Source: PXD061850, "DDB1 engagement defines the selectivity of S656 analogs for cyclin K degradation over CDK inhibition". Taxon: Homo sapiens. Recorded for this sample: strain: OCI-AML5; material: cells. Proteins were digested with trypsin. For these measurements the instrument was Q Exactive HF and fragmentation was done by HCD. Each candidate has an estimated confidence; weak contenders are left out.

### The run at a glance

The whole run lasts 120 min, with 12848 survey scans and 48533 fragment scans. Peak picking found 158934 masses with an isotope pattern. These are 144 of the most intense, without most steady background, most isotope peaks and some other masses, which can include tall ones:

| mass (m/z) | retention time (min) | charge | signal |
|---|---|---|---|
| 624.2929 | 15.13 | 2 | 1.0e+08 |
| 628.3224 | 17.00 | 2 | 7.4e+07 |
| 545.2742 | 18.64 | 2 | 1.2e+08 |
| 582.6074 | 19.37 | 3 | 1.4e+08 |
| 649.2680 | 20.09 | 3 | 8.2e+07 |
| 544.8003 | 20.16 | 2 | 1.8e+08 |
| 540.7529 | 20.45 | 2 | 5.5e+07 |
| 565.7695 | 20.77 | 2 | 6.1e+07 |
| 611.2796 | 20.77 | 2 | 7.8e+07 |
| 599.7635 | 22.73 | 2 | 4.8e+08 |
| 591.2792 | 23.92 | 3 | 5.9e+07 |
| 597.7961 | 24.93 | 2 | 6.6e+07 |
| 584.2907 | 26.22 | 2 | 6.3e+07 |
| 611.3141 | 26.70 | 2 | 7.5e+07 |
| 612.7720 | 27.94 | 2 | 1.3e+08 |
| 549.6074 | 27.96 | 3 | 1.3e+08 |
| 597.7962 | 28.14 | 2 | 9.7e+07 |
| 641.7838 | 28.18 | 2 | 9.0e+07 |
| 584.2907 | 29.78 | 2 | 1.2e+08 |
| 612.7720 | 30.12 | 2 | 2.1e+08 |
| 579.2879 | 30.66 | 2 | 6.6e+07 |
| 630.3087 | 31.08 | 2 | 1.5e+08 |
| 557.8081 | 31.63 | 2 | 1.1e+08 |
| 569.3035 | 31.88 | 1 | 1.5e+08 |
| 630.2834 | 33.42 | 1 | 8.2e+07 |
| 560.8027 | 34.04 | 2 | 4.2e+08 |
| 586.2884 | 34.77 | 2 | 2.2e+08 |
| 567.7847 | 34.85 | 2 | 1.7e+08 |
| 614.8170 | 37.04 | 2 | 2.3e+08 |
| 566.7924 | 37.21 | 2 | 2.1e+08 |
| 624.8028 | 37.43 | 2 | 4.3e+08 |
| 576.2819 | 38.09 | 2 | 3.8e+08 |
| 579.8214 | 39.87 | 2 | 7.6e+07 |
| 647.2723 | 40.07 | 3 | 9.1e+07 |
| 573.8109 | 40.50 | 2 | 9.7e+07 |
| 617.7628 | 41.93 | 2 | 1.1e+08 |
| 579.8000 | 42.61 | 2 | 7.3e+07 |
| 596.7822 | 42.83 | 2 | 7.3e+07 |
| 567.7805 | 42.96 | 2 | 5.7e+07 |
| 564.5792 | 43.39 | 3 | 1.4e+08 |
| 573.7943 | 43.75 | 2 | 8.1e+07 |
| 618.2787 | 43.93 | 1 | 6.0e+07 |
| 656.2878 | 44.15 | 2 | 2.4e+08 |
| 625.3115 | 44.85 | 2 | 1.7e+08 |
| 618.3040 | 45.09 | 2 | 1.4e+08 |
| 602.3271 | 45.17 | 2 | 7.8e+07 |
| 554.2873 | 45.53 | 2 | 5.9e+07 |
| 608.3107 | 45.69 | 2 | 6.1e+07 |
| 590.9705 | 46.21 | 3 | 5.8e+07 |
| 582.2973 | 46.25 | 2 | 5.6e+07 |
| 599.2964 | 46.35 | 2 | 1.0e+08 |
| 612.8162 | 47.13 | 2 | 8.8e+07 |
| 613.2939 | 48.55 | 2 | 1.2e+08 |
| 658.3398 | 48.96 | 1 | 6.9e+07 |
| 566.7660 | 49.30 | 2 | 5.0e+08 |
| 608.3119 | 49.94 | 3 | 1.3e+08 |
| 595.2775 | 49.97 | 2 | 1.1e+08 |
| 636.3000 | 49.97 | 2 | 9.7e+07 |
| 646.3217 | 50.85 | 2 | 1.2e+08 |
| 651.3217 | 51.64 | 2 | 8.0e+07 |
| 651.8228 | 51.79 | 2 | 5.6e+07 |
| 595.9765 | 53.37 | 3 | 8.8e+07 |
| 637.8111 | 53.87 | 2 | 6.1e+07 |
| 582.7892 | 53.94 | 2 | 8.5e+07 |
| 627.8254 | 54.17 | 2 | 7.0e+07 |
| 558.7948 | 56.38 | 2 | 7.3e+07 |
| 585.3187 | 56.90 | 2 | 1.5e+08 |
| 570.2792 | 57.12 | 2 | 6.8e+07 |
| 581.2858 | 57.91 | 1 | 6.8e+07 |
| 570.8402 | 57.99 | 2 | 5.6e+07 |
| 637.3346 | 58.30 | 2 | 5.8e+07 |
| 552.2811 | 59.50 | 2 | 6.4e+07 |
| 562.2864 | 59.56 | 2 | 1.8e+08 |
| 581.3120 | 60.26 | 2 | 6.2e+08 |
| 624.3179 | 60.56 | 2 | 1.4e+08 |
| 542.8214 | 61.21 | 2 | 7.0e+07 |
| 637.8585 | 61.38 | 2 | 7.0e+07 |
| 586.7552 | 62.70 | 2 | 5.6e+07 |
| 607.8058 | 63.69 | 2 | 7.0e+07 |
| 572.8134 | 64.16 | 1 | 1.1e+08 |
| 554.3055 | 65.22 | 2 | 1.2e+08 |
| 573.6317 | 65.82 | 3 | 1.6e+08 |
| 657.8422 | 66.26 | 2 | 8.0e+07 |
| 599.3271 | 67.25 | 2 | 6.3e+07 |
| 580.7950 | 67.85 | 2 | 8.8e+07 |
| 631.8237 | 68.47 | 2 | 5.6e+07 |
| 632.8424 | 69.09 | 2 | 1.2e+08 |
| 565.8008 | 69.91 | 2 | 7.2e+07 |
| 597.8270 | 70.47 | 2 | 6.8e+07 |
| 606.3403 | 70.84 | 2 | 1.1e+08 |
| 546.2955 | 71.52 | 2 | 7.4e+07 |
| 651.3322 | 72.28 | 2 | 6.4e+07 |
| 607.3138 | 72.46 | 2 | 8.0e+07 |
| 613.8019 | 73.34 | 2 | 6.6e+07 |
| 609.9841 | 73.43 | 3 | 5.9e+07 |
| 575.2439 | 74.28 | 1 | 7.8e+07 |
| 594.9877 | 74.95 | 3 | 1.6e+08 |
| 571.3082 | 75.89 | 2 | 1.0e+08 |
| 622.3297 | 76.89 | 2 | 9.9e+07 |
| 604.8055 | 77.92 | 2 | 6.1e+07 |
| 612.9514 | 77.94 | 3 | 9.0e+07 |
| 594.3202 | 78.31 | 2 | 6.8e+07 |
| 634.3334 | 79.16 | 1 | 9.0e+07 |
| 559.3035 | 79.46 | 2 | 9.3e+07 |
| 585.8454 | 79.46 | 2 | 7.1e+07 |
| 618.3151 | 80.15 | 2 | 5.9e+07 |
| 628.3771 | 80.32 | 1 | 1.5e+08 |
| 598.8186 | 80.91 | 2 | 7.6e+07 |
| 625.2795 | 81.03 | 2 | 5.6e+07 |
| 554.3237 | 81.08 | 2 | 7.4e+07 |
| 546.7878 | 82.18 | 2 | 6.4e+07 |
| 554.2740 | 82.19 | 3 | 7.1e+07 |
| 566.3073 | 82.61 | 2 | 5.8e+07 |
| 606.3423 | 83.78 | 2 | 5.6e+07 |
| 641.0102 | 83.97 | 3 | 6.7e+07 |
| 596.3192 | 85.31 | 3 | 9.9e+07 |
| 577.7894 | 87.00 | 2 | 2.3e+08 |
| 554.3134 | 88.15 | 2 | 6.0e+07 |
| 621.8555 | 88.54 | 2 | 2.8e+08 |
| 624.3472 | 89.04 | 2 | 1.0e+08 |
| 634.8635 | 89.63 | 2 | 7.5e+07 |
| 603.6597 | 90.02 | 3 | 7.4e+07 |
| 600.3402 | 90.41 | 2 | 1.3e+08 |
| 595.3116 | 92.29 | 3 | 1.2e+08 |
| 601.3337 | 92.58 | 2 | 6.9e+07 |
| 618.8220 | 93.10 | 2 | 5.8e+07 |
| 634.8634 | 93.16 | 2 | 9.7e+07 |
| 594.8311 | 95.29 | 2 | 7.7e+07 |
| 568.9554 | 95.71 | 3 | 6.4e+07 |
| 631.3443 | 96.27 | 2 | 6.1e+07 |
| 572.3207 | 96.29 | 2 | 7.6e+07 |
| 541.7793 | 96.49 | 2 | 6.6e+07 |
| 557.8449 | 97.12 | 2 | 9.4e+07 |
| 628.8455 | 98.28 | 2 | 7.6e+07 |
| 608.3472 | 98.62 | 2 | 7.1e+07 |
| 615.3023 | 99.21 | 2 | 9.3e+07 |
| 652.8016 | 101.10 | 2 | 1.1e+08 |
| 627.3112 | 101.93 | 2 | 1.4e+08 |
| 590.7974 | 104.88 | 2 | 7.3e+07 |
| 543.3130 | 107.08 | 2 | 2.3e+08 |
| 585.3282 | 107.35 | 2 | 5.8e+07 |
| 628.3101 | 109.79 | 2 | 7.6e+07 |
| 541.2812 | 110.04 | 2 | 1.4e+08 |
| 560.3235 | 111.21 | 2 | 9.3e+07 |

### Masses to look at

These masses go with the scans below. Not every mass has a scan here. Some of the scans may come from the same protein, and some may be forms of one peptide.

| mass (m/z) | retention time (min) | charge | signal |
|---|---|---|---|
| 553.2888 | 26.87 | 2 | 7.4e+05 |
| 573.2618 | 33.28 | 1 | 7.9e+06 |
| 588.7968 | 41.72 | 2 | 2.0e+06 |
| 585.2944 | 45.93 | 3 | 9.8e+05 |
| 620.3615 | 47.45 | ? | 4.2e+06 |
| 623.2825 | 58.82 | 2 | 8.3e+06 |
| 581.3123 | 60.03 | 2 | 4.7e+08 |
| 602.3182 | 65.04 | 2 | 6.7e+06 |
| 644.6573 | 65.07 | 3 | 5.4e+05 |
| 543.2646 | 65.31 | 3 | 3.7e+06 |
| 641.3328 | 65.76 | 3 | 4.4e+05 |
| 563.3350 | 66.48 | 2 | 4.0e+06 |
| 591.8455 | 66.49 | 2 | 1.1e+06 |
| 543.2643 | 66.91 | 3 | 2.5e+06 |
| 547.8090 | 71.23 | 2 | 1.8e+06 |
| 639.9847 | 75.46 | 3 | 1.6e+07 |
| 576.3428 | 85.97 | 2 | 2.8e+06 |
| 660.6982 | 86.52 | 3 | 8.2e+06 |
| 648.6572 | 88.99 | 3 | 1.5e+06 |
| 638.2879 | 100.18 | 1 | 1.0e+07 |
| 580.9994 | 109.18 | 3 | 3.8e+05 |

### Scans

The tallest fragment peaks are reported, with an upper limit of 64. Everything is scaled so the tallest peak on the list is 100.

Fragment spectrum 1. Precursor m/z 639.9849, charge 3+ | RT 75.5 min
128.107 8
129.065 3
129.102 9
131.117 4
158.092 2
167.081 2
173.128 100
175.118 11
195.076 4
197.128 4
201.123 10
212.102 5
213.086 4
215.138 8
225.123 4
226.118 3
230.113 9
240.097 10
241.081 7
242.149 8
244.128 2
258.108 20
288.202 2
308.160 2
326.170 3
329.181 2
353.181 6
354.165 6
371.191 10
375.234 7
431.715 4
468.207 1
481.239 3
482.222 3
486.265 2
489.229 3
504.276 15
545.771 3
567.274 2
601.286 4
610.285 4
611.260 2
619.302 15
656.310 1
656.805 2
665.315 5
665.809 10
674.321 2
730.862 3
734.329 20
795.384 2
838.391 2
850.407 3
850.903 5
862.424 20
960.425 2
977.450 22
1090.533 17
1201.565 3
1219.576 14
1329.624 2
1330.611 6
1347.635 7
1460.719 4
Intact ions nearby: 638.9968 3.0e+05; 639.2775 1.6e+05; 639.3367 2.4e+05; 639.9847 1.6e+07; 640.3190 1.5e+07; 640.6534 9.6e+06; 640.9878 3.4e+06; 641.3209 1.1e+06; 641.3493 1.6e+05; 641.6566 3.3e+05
Best hit: SIQEIQELDKDDESLR
Assignment confidence: high, 99%
Source protein: Rho GDP-dissociation inhibitor 1 (ARHGDIA, P52565)
Ion assignments: y1-NH3 158.092 | a2 173.128 | y1 175.118 | b2 201.123 | int QE-CO 230.113 | int QE-H2O 240.097 | int IQ 242.149 | y4-NH3^2+ 244.128 | int QE 258.108 | y2 288.202 | b3 329.181 | int IQE-H2O 353.181 | int IQE 371.191 | y3 375.234 | y7^2+ 431.715 | y4-H2O 486.265 | y8^2+ 489.229 | y4 504.276 | y9^2+ 545.771 | y5-H2O 601.286 | y5 619.302 | y11-H2O^2+ 665.315 | y11-NH3^2+ 665.809 | y11^2+ 674.321 | y12^2+ 730.862 | y6 734.329 | y13^2+ 795.384 | y14-H2O^2+ 850.407 | y14-NH3^2+ 850.903 | y7 862.424 | y8-NH3 960.425 | y8 977.450 | y9 1090.533 | y10-H2O 1201.565 | y10 1219.576 | y11-H2O 1329.624 | y11-NH3 1330.611 | y11 1347.635 | y12 1460.719

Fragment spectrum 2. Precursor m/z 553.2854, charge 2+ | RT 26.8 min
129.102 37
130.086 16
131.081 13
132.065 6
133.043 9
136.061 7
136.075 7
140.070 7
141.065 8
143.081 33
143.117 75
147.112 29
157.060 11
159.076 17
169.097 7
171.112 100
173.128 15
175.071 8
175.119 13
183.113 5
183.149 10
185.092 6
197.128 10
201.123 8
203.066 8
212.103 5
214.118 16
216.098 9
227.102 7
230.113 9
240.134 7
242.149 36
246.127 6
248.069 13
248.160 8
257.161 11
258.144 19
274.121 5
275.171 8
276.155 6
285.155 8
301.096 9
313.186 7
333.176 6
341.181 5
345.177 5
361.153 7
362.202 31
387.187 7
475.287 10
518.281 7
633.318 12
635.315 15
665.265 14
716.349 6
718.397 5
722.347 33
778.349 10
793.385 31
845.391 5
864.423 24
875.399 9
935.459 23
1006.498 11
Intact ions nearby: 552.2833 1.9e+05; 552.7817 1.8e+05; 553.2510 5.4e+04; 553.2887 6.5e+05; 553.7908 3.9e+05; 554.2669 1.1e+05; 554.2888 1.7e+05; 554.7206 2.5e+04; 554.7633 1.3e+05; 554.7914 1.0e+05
Best hit: VAAAASC[Carbamidomethyl]LSQK
Assignment confidence: high, 99%
Source protein: G2/mitotic-specific cyclin-B2 (CCNB2, O95067)
Ion assignments: y1-H2O 129.102 | y1-NH3 130.086 | int AS-CO 131.081 | C(cam) immonium 133.043 | int AS-H2O 141.065 | int AA 143.081 | a2 143.117 | y1 147.112 | int AS 159.076 | b2 171.112 | int LS-CO 173.128 | int LS-H2O 183.113 | int LS 201.123 | int AAS-H2O 212.103 | int AAA 214.118 | int SQ 216.098 | int AAS 230.113 | b3 242.149 | int C[Carbamidomethyl]L-CO 246.127 | int SC[Carbamidomethyl] 248.069 | y2-H2O 257.161 | y2-NH3 258.144 | int C[Carbamidomethyl]L 274.121 | y2 275.171 | int AAAA 285.155 | b4 313.186 | y3-NH3 345.177 | int SC[Carbamidomethyl]L 361.153 | y3 362.202 | y4 475.287 | y5 635.315 | y6 722.347 | y7 793.385 | y8 864.423 | y9 935.459 | y10 1006.498

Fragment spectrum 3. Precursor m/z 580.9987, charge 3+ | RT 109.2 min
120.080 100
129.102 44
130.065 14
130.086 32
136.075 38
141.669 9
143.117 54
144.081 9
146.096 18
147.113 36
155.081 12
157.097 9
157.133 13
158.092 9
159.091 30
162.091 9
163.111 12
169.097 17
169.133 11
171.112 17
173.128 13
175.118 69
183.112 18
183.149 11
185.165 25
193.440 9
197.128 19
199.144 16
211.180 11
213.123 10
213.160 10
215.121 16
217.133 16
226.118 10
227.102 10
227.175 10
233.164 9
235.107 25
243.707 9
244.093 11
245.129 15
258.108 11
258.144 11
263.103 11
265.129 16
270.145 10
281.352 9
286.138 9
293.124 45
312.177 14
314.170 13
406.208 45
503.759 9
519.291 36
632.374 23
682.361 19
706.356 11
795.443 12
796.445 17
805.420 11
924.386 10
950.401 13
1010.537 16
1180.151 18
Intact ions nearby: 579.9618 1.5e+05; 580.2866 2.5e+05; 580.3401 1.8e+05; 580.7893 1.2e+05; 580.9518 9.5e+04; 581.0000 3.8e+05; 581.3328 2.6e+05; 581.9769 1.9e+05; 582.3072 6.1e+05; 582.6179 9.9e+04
Best hit: [Delta:H(2)C(2)]-EHLILVSQLEQLHR
Assignment confidence: fairly high, 90%
Source protein: Gamma-tubulin complex component 2 (TUBGCP2, Q9BSJ2)
Ion assignments: y1-NH3 158.092 | y1 175.118 | a2 265.129 | b2 293.124 | y2 312.177 | b3 406.208 | b4 519.291 | b5 632.374 | y5 682.361 | y6 795.443 | y8 1010.537

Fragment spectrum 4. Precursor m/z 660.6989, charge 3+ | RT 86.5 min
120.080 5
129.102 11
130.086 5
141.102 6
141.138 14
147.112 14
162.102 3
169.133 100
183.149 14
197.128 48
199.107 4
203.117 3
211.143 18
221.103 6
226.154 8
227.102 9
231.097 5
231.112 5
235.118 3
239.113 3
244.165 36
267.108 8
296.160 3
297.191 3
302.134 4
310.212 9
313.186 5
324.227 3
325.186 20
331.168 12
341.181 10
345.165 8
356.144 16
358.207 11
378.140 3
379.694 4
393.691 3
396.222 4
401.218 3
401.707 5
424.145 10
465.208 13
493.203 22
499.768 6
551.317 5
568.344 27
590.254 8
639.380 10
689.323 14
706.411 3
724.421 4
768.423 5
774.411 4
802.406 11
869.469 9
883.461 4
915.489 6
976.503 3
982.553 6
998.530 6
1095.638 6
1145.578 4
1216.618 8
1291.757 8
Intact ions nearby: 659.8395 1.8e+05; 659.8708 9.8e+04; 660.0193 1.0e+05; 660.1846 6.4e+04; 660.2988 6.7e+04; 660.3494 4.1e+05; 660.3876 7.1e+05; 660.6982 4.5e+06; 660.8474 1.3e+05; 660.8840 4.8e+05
Best hit: [Delta:H(2)C(2)]-VAPEEHPVLLTEAPLNPK
Assignment confidence: fairly high, 90%
Source protein: Actin, cytoplasmic 2 (ACTG1, P63261) (or a close relative)
Ion assignments: y1-H2O 129.102 | y1-NH3 130.086 | y1 147.112 | a2 169.133 | int PL-CO 183.149 | b2 197.128 | int PE-CO 199.107 | int PL 211.143 | y2-H2O 226.154 | int PE 227.102 | int TE 231.097 | int HP 235.118 | int EH-CO 239.113 | y2 244.165 | int EH 267.108 | int TEA 302.134 | int PVL 310.212 | int PLN 325.186 | y3-NH3 341.181 | b6^2+ 345.165 | int PEE 356.144 | y3 358.207 | b7^2+ 393.691 | int APLN 396.222 | int PEEH 493.203 | b9^2+ 499.768 | y5-NH3 551.317 | y5 568.344 | int PEEHP 590.254 | y6 639.380 | b6 689.323 | y7 768.423 | y8 869.469 | y9 982.553 | b9 998.530 | y10 1095.638 | y12 1291.757

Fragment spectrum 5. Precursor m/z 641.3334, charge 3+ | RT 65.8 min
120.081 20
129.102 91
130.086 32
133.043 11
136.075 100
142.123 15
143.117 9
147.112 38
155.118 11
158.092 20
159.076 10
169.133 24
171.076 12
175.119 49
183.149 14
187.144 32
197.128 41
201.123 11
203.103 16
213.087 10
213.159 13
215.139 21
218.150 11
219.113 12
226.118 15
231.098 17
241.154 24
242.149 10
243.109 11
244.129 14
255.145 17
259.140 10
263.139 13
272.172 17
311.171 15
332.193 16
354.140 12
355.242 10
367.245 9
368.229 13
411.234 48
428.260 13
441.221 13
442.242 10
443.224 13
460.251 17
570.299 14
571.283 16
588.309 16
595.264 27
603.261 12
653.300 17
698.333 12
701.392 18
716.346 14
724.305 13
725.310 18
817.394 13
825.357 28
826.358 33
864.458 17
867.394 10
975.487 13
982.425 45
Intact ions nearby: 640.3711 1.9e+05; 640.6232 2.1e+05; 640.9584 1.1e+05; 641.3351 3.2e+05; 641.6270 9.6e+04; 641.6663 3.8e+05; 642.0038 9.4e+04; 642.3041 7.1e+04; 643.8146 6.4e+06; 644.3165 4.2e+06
Best hit: LTEDKETLQYLQQNAK
Assignment confidence: high, 99%
Source protein: Gamma-tubulin complex component 2 (TUBGCP2, Q9BSJ2)
Ion assignments: y1-H2O 129.102 | y1-NH3 130.086 | Y immonium 136.075 | y1 147.112 | a2 187.144 | b2-H2O 197.128 | y2-NH3 201.123 | b2 215.139 | y2 218.150 | y3 332.193 | y4-H2O 442.242 | y4-NH3 443.224 | y4 460.251 | y5-NH3 571.283 | y5 588.309 | b6-H2O 698.333 | y6 701.392 | b6 716.346 | b7 817.394 | y7 864.458 | y8-NH3 975.487

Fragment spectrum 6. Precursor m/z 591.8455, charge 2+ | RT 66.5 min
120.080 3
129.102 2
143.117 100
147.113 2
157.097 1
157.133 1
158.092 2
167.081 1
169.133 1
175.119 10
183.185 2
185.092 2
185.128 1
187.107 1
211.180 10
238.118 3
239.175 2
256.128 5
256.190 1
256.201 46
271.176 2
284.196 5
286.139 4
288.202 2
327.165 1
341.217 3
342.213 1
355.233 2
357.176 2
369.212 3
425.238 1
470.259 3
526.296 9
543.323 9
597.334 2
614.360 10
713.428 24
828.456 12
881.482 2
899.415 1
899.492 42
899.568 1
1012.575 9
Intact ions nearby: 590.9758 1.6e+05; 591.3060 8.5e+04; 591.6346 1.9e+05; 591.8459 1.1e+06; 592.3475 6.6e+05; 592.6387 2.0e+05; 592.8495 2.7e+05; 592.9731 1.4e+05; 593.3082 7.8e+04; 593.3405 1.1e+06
Best hit: [Carbamidomethyl]-LIADVAPSAIR
Assignment confidence: fairly high, 85%
Source protein: Flap endonuclease 1 (FEN1, P39748)
Ion assignments: a1 143.117 | int PS-CO 157.097 | int IA-CO 157.133 | y1-NH3 158.092 | int PS-H2O 167.081 | y1 175.119 | int PS 185.092 | int IA 185.128 | int APS-H2O 238.118 | int APS 256.128 | a2 256.201 | y2-NH3 271.176 | b2 284.196 | int ADV 286.139 | y2 288.202 | int APSA 327.165 | y3-NH3 342.213 | b3 355.233 | int ADVA 357.176 | int PSAI 369.212 | b4 470.259 | y5-NH3 526.296 | y5 543.323 | y6-NH3 597.334 | y6 614.360 | y7 713.428 | y8 828.456 | y9-H2O 881.482 | y9 899.492 | y10 1012.575

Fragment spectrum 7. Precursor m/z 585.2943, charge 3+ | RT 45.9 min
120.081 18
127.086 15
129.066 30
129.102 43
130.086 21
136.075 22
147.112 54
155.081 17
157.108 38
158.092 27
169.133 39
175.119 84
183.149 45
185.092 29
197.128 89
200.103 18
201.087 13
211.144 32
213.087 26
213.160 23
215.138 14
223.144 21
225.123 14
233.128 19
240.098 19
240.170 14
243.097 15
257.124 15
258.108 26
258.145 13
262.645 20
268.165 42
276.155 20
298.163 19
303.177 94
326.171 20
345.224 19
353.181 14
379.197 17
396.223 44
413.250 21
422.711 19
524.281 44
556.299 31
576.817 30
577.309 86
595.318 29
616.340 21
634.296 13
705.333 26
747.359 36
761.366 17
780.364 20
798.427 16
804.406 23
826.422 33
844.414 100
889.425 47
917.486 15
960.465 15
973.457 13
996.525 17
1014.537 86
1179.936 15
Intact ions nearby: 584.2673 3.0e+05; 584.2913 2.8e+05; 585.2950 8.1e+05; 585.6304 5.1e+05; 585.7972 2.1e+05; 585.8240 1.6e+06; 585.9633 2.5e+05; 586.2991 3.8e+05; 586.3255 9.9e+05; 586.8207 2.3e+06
Best hit: [Delta:H(2)C(2)]-QLQQAQAAGAEQEVEK
Assignment confidence: fairly high, 90%
Source protein: Flap endonuclease 1 (FEN1, P39748)
Ion assignments: a1 127.086 | y1-H2O 129.102 | y1-NH3 130.086 | y1 147.112 | b1 155.081 | int AAG 200.103 | int GAE-H2O 240.098 | a2 240.170 | int GAE 258.108 | y2-H2O 258.145 | b2 268.165 | y2 276.155 | b3-NH3 379.197 | b3 396.223 | b4 524.281 | b5-H2O 577.309 | b5 595.318 | y6 761.366 | y8 889.425 | y9 960.465

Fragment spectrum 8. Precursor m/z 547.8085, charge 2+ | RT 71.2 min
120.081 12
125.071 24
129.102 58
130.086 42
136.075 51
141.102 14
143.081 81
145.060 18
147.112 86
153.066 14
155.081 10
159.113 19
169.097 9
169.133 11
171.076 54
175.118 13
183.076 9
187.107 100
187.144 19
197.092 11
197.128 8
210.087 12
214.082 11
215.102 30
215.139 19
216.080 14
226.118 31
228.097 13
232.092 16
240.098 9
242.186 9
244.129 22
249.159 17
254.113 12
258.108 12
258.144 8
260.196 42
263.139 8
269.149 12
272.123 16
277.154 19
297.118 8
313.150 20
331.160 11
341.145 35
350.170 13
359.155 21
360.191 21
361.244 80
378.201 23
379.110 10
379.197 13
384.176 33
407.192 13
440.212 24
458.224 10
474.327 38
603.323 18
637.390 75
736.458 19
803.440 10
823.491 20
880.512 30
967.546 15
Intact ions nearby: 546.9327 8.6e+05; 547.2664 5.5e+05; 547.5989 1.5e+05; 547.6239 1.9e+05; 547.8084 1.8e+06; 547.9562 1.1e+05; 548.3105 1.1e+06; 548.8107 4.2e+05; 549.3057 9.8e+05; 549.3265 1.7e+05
Best hit: [Delta:H(2)C(2)]-TSGSVYITLK
Assignment confidence: fairly high, 90%
Source protein: Signal recognition particle 14 kDa protein (SRP14, P37108)
Ion assignments: y1-H2O 129.102 | y1-NH3 130.086 | Y immonium 136.075 | int SG 145.060 | y1 147.112 | a2 187.107 | int IT-CO 187.144 | b2-H2O 197.092 | int IT-H2O 197.128 | int SGS-H2O 214.082 | b2 215.102 | int IT 215.139 | int SGS 232.092 | y2-H2O 242.186 | a3 244.129 | int YI-CO 249.159 | b3-H2O 254.113 | y2 260.196 | int VY 263.139 | b3 272.123 | int YI 277.154 | a4 331.160 | b4-H2O 341.145 | int SVY 350.170 | b4 359.155 | int YIT-H2O 360.191 | y3 361.244 | int YIT 378.201 | int GSVY 407.192 | b5-H2O 440.212 | b5 458.224 | y4 474.327 | y5 637.390 | y6 736.458 | y7 823.491 | y8 880.512 | y9 967.546

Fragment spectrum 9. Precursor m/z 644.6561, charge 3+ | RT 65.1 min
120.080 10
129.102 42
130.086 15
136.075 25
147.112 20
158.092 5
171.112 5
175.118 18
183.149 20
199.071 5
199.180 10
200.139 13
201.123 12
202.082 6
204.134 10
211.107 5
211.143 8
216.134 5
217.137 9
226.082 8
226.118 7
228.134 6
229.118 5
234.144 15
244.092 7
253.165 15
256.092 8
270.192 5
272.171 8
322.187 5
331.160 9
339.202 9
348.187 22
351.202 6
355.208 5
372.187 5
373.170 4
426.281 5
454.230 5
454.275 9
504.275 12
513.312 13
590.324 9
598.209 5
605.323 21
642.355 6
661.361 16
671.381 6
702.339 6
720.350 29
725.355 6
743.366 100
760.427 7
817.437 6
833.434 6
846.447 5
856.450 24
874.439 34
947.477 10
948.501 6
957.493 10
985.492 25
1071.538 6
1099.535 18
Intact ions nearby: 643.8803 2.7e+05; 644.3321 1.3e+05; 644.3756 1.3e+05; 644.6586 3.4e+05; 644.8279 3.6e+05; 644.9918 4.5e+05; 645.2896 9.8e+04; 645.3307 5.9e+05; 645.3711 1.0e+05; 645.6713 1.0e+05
Best hit: RPTVSSDLENIDTGVNSK
Assignment confidence: fairly high, 90%
Source protein: G2/mitotic-specific cyclin-B2 (CCNB2, O95067)
Ion assignments: y1-H2O 129.102 | y1-NH3 130.086 | y1 147.112 | int NI-CO 200.139 | int TV 201.123 | int NS 202.082 | y2-H2O 216.134 | int EN-H2O 226.082 | int NI 228.134 | int DL 229.118 | y2 234.144 | int EN 244.092 | y3-NH3 331.160 | y3 348.187 | b3 355.208 | b7^2+ 372.187 | int DTGV 373.170 | a4 426.281 | b4 454.275 | y5 504.275 | y6 605.323 | y7-H2O 702.339 | y7 720.350 | b7-H2O 725.355 | b7 743.366 | y8 833.434 | b8 856.450 | y9 947.477 | a9 957.493 | b9 985.492 | a10 1071.538 | b10 1099.535

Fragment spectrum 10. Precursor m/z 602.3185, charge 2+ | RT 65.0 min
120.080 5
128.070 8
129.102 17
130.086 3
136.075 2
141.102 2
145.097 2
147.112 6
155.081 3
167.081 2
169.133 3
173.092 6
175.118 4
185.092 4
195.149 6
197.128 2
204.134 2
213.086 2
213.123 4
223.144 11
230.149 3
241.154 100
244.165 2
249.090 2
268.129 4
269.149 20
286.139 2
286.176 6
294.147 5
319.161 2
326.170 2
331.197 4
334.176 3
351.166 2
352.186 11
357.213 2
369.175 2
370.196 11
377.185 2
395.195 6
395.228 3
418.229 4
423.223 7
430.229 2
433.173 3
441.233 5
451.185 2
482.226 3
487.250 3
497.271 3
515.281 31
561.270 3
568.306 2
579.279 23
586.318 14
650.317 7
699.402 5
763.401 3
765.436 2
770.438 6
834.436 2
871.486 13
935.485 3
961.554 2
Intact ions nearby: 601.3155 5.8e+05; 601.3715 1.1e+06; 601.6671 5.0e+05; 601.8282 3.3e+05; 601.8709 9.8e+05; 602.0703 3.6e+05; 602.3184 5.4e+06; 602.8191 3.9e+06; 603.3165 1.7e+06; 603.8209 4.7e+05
Best hit: [Delta:H(2)C(2)]-EITALAPSTM[Oxidation]K
Assignment confidence: fairly high, 90%
Source protein: Actin, cytoplasmic 2 (ACTG1, P63261) (or a close relative)
Ion assignments: a1 128.070 | y1-H2O 129.102 | y1-NH3 130.086 | int TA-CO 145.097 | y1 147.112 | int TA-H2O 155.081 | int PS-H2O 167.081 | int TA 173.092 | int PS 185.092 | y2-CH4SO 230.149 | a2 241.154 | int TM[Oxidation] 249.090 | int PST-H2O 268.129 | b2 269.149 | int PST 286.139 | int ITA 286.176 | y2 294.147 | y3-CH4SO 331.197 | b3-H2O 352.186 | int TALA 357.213 | b3 370.196 | y3-H2O 377.185 | y3 395.195 | y4-CH4SO 418.229 | b4-H2O 423.223 | int PSTM[Oxidation] 433.173 | b4 441.233 | y4 482.226 | y5-CH4SO 515.281 | y5-H2O 561.270 | y5 579.279 | y6-CH4SO 586.318 | y6 650.317 | y7-CH4SO 699.402 | y7 763.401 | y8-CH4SO 770.438 | y8 834.436 | y9-CH4SO 871.486 | y9 935.485

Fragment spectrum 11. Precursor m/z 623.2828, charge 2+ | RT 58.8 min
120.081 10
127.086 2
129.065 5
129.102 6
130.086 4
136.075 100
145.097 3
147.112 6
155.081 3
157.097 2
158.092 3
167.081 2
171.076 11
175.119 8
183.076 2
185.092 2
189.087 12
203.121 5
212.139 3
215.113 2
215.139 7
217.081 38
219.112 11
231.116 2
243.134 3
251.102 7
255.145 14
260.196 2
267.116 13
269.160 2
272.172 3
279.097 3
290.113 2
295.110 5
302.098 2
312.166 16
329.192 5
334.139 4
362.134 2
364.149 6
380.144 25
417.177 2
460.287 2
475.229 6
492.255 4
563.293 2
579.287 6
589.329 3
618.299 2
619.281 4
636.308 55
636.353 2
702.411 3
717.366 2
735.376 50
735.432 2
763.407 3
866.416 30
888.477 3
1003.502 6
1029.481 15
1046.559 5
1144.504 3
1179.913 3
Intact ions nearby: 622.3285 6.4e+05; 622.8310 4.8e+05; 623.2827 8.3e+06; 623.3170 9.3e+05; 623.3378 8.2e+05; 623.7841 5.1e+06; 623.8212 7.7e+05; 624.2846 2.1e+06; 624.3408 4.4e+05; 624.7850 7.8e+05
Best hit: TDYMVGSYGPR
Assignment confidence: high, 99%
Source protein: Rho GDP-dissociation inhibitor 1 (ARHGDIA, P52565)
Ion assignments: int GP-CO 127.086 | int VG-CO 129.102 | Y immonium 136.075 | int GP 155.081 | int VG 157.097 | y1-NH3 158.092 | y1 175.119 | a2 189.087 | int MV-CO 203.121 | b2 217.081 | int MV 231.116 | int SY 251.102 | y2-NH3 255.145 | int YM-CO 267.116 | y2 272.172 | int DY 279.097 | int YM 295.110 | y3-NH3 312.166 | y3 329.192 | b3-H2O 362.134 | b3 380.144 | y4-NH3 475.229 | y4 492.255 | y5 579.287 | y6-H2O 618.299 | y6-NH3 619.281 | y6 636.308 | y7-H2O 717.366 | y7 735.376 | y8 866.416 | y9 1029.481 | y10 1144.504

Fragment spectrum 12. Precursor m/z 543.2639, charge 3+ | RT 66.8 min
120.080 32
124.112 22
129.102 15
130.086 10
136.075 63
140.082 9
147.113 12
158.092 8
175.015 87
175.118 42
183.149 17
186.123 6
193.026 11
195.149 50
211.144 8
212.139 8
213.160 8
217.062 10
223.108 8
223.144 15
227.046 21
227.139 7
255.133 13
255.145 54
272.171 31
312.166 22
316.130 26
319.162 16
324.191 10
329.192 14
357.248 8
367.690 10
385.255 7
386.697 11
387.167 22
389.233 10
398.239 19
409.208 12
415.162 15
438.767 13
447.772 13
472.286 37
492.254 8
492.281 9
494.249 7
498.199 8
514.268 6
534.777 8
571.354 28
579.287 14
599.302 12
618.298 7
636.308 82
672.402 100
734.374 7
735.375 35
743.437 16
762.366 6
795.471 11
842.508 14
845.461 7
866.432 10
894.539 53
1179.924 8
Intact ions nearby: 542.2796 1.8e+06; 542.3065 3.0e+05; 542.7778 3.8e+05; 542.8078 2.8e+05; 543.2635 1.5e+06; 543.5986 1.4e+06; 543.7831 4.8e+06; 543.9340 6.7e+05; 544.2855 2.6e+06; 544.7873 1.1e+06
Compared with scan 11, the neutral mass is about 382.22 Da heavier. The peaks in common include that scan's y1, y2, y3, y4, y5, y6 and y7. Moved by the same mass: that scan's b2 to 599.302 (b5 here), b3 to 762.366 (b6 here).
Best hit: [Delta:H(2)C(2)]-IDKTDYMVGSYGPR
Assignment confidence: fairly high, 90%
Source protein: Rho GDP-dissociation inhibitor 1 (ARHGDIA, P52565)
Ion assignments: Y immonium 136.075 | y1-NH3 158.092 | y1 175.118 | a2 227.139 | b2 255.133 | y2-NH3 255.145 | y2 272.171 | y3-NH3 312.166 | y3 329.192 | y4 492.254 | y5 579.287 | b5 599.302 | y6-H2O 618.298 | y6 636.308 | a6 734.374 | y7 735.375 | b6 762.366

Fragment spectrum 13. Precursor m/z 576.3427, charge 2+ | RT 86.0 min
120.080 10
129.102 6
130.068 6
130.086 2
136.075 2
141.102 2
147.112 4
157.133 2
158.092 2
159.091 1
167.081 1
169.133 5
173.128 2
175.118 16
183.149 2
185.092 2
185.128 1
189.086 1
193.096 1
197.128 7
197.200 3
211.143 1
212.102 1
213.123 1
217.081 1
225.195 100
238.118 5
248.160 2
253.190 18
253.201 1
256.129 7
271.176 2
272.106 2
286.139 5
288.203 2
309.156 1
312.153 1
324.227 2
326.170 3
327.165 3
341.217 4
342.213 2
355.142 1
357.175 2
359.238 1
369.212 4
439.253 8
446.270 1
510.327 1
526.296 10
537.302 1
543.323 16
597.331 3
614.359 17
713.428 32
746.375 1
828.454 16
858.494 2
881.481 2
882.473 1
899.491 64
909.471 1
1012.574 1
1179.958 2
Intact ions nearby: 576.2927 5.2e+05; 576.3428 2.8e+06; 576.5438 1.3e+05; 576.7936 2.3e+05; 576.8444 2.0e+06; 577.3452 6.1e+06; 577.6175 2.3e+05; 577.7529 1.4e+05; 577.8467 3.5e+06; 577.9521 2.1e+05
Against scan 6, this peptide measures about 31.01 Da lighter. Recurring here: scan 6's y1, y2, y5, y6, y7, y8, y9 and y10. Moved by the same mass: scan 6's b2 to 253.190, b3 to 324.227, b4 to 439.253.
Best hit: [Delta:H(2)C(2)]-LIADVAPSAIR
Assignment confidence: medium, 80%
Source protein: Flap endonuclease 1 (FEN1, P39748), if the peptide is right
Ion assignments: int IA-CO 157.133 | y1-NH3 158.092 | int PS-H2O 167.081 | y1 175.118 | int PS 185.092 | int IA 185.128 | a2 225.195 | int APS-H2O 238.118 | b2 253.190 | int APS 256.129 | y2-NH3 271.176 | int ADV 286.139 | y2 288.203 | b3 324.227 | int APSA 327.165 | y3-NH3 342.213 | int ADVA 357.175 | y3 359.238 | int PSAI 369.212 | b4 439.253 | y4 446.270 | y5-NH3 526.296 | y5 543.323 | y6-NH3 597.331 | y6 614.359 | y7 713.428 | y8 828.454 | y9-H2O 881.481 | y9 899.491 | y10 1012.574

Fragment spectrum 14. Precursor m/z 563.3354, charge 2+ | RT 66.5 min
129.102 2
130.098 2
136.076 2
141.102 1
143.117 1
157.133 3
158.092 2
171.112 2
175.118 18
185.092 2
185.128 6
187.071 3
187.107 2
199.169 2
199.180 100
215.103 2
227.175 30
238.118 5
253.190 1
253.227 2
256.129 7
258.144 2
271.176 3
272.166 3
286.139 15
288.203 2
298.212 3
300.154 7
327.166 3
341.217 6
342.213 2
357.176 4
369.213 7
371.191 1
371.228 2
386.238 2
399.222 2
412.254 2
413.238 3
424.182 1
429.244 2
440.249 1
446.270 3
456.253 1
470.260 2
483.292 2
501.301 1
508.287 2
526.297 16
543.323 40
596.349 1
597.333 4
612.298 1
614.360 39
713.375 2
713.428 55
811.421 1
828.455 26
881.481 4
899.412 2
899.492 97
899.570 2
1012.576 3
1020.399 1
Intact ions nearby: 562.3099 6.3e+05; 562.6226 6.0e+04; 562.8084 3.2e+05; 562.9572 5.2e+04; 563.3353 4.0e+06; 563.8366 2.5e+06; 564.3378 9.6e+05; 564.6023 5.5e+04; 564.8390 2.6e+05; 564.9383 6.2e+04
Against scan 6, the neutral mass is about 57.02 Da lighter. Shared peaks include scan 6's y1, y2, y5, y6, y7, y8, y9 and y10. Moved by the same mass: that scan's b2 to 227.175, b3 to 298.212, b4 to 413.238.
Best hit: LIADVAPSAIR
Assignment confidence: high, 99%
Source protein: Flap endonuclease 1 (FEN1, P39748)
Ion assignments: int VA-CO 143.117 | int IA-CO 157.133 | y1-NH3 158.092 | int VA 171.112 | y1 175.118 | int PS 185.092 | int IA 185.128 | int AD 187.071 | int DV-CO 187.107 | a2 199.180 | int DV 215.103 | b2 227.175 | int APS-H2O 238.118 | int APS 256.129 | y2-NH3 271.176 | y5^2+ 272.166 | int ADV 286.139 | y2 288.203 | b3 298.212 | int IAD 300.154 | int APSA 327.166 | y3-NH3 342.213 | int ADVA 357.176 | int PSAI 369.213 | int IADV 399.222 | b4 413.238 | y4-NH3 429.244 | y4 446.270 | y5-NH3 526.297 | y5 543.323 | y6-H2O 596.349 | y6-NH3 597.333 | y6 614.360 | y7 713.428 | y8-NH3 811.421 | y8 828.455 | y9-H2O 881.481 | y9 899.492 | y10 1012.576

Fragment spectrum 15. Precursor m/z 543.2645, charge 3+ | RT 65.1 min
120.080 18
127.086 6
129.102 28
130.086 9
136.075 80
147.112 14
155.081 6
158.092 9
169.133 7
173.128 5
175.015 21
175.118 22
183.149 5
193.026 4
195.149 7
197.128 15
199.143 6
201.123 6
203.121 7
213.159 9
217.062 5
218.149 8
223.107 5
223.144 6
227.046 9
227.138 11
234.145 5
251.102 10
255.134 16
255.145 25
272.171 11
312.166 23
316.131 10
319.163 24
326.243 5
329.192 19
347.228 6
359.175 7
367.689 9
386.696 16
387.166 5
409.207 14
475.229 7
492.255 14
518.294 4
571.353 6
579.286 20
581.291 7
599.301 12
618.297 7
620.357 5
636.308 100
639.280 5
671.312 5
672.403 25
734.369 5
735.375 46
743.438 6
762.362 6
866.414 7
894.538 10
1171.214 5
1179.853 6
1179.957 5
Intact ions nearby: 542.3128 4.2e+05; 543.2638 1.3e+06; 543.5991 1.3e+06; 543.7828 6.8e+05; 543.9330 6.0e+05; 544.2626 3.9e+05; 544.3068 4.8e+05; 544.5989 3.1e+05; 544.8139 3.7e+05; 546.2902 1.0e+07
The same precursor as scan 12, but 2 min earlier. Shared peaks include that scan's b6, y1, y2, y3, y4, y5, y6 and y7.
Best hit: [Delta:H(2)C(2)]-IDKTDYMVGSYGPR
Assignment confidence: fairly high, 90%
Source protein: Rho GDP-dissociation inhibitor 1 (ARHGDIA, P52565)
Ion assignments: int GP-CO 127.086 | Y immonium 136.075 | int GP 155.081 | y1-NH3 158.092 | y1 175.118 | int SY-CO 223.107 | a2 227.138 | int SY 251.102 | b2 255.134 | y2-NH3 255.145 | y2 272.171 | y3-NH3 312.166 | y3 329.192 | y4-NH3 475.229 | y4 492.255 | y5 579.286 | b5-H2O 581.291 | b5 599.301 | y6-H2O 618.297 | y6 636.308 | a6 734.369 | y7 735.375 | b6 762.362 | y8 866.414

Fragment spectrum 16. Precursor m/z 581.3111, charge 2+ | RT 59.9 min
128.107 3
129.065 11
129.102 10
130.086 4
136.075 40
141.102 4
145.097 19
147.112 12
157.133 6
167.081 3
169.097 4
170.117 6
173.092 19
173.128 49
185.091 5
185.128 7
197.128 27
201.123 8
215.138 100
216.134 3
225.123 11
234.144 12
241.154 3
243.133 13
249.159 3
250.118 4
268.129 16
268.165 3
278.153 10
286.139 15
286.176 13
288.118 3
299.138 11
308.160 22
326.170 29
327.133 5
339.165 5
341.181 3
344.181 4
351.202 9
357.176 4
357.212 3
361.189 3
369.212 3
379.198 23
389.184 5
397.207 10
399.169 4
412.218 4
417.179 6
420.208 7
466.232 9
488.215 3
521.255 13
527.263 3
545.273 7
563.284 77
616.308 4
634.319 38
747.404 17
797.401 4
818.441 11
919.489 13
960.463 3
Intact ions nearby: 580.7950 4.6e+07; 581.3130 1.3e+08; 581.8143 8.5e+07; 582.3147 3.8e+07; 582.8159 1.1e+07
Best hit: EITALAPSTMK
Assignment confidence: high, 99%
Source protein: Actin, cytoplasmic 2 (ACTG1, P63261) (or a close relative)
Ion assignments: y1-H2O 129.102 | y1-NH3 130.086 | int AP-CO 141.102 | int TA-CO 145.097 | y1 147.112 | int AL-CO 157.133 | int PS-H2O 167.081 | int AP 169.097 | int TA 173.092 | int PS 185.091 | int AL 185.128 | a2 215.138 | b2-H2O 225.123 | b2 243.133 | int PST-H2O 268.129 | int ITA-H2O 268.165 | y2 278.153 | int PST 286.139 | int ITA 286.176 | b3-H2O 326.170 | b3 344.181 | int APST 357.176 | int TALA 357.212 | y3-H2O 361.189 | int LAPS 369.212 | y3 379.198 | b4-H2O 397.207 | int PSTM 417.179 | y4 466.232 | y5-H2O 545.273 | y5 563.284 | y6-H2O 616.308 | y6 634.319 | y7 747.404 | y8 818.441 | y9 919.489
Looks chimeric with: SIYYITGESK/2 at m/z 580.80, with b2 201.123 | y2 234.144 | y4 420.208 | y5 521.255 | y7 797.401 | y8 960.463

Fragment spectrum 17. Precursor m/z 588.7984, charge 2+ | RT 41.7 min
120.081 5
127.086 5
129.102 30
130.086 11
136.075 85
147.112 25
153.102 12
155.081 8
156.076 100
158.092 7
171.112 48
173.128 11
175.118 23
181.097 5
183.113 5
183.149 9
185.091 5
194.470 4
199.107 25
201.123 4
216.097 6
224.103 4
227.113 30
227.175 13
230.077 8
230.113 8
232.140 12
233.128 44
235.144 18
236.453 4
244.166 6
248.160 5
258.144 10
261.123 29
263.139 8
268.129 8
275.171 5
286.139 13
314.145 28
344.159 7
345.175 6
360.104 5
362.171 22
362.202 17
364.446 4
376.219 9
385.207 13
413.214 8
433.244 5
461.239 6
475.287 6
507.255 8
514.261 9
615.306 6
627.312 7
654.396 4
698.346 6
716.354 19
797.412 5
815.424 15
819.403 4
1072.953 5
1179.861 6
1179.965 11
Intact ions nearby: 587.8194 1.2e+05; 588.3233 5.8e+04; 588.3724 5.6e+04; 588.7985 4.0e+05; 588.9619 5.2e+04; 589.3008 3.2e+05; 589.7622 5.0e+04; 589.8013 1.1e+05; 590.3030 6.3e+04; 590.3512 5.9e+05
Best hit: TPYVTTTVSAH
Assignment confidence: high, 99%
Source protein: Gamma-tubulin complex component 2 (TUBGCP2, Q9BSJ2)
Ion assignments: Y immonium 136.075 | y1 156.076 | a2 171.112 | int VT-CO 173.128 | b2-H2O 181.097 | int VT-H2O 183.113 | b2 199.107 | int VT 201.123 | y2 227.113 | int PY-CO 233.128 | int YV-CO 235.144 | int VSA 258.144 | int PY 261.123 | int YV 263.139 | y3 314.145 | b3-H2O 344.159 | b3 362.171 | y4 413.214 | a4 433.244 | b4 461.239 | y5 514.261 | y6 615.306 | y7-H2O 698.346 | y7 716.354 | y8-H2O 797.412 | y8 815.424

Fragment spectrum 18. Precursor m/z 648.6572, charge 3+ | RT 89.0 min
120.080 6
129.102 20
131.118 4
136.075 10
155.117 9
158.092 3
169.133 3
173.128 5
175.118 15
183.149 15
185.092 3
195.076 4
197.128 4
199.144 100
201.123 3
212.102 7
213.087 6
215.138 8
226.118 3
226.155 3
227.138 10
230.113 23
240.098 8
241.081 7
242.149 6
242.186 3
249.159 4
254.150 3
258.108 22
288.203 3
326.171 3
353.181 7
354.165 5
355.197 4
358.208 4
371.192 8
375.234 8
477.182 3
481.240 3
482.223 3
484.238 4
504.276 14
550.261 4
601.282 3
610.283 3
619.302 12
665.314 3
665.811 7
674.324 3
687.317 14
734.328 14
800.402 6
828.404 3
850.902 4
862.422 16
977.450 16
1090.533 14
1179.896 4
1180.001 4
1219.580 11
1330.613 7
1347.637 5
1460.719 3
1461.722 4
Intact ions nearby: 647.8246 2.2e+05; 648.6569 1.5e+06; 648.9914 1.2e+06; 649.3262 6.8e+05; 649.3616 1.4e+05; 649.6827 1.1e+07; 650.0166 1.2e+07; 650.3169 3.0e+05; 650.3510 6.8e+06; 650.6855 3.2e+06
Against scan 1, the neutral mass is about 26.02 Da heavier. Recurring here: that scan's y6, y7, y8, y9, y10, y11, y11^2+ and y12. Shifted by that mass: scan 1's b2 to 227.138, b3 to 355.197.
Best hit: [Delta:H(2)C(2)]-SIQEIQELDKDDESLR
Assignment confidence: fairly high, 85%
Source protein: Rho GDP-dissociation inhibitor 1 (ARHGDIA, P52565)
Ion assignments: y1-NH3 158.092 | int SL-CO 173.128 | y1 175.118 | a2 199.144 | int SL 201.123 | b2 227.138 | int QE-CO 230.113 | int QE-H2O 240.098 | int IQ 242.149 | int QE 258.108 | y2 288.203 | int IQE-H2O 353.181 | b3 355.197 | y3-NH3 358.208 | int IQE 371.192 | y3 375.234 | b4 484.238 | y4 504.276 | y5 619.302 | y11-H2O^2+ 665.314 | y11-NH3^2+ 665.811 | y11^2+ 674.324 | y6 734.328 | y14-NH3^2+ 850.902 | y7 862.422 | y8 977.450 | y9 1090.533 | y10 1219.580 | y11-NH3 1330.613 | y11 1347.637 | y12 1460.719 | y12 isotope 1461.722

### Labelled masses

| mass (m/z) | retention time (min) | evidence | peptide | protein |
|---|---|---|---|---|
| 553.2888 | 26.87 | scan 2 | VAAAASC[Carbamidomethyl]LSQK | CCNB2 |
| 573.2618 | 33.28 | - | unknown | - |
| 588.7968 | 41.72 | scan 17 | TPYVTTTVSAH | TUBGCP2 |
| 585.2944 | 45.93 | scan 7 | [Delta:H(2)C(2)]-QLQQAQAAGAEQEVEK | FEN1 |
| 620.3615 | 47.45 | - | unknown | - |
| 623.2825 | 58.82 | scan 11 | TDYMVGSYGPR | ARHGDIA |
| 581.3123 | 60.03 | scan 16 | EITALAPSTMK | ACTG1 (or a close relative) |
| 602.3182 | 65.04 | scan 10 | [Delta:H(2)C(2)]-EITALAPSTM[Oxidation]K | ACTG1 (or a close relative) |
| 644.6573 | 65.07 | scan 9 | RPTVSSDLENIDTGVNSK | CCNB2 |
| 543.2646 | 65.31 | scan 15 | [Delta:H(2)C(2)]-IDKTDYMVGSYGPR | ARHGDIA |
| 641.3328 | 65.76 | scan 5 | LTEDKETLQYLQQNAK | TUBGCP2 |
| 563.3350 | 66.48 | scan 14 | LIADVAPSAIR | FEN1 |
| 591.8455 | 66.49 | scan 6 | [Carbamidomethyl]-LIADVAPSAIR | FEN1 |
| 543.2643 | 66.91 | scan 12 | [Delta:H(2)C(2)]-IDKTDYMVGSYGPR | ARHGDIA |
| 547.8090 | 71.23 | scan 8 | [Delta:H(2)C(2)]-TSGSVYITLK | SRP14 |
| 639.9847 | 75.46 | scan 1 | SIQEIQELDKDDESLR | ARHGDIA |
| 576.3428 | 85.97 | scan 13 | [Delta:H(2)C(2)]-LIADVAPSAIR (uncertain) | FEN1, if the peptide is right |
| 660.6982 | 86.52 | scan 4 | [Delta:H(2)C(2)]-VAPEEHPVLLTEAPLNPK | ACTG1 (or a close relative) |
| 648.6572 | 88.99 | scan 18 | [Delta:H(2)C(2)]-SIQEIQELDKDDESLR | ARHGDIA |
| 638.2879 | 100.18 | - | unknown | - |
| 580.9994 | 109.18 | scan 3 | [Delta:H(2)C(2)]-EHLILVSQLEQLHR | TUBGCP2 |

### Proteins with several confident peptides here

- Scans 1, 11, 12, 15 and 18: 3 peptides of Rho GDP-dissociation inhibitor 1 (ARHGDIA, P52565). These scans cover residues 34-49 and 139-152 of its 204 residues.
- Scans 2 and 9: 2 peptides of G2/mitotic-specific cyclin-B2 (CCNB2, O95067). These scans cover residues 6-23 and 308-318 of its 398 residues.
- Scans 3, 5 and 17: 3 peptides of Gamma-tubulin complex component 2 (TUBGCP2, Q9BSJ2). These scans cover residues 37-47, 88-103 and 302-315 of its 902 residues.
- Scans 4, 10 and 16: 2 peptides of Actin, cytoplasmic 2 (ACTG1, P63261). These scans cover residues 96-113 and 316-326 of its 375 residues. Each could also come from a close relative.
- Scans 6, 7 and 14: 2 peptides of Flap endonuclease 1 (FEN1, P39748). These scans cover residues 9-19 and 110-125 of its 380 residues. Scan 13 may belong here too.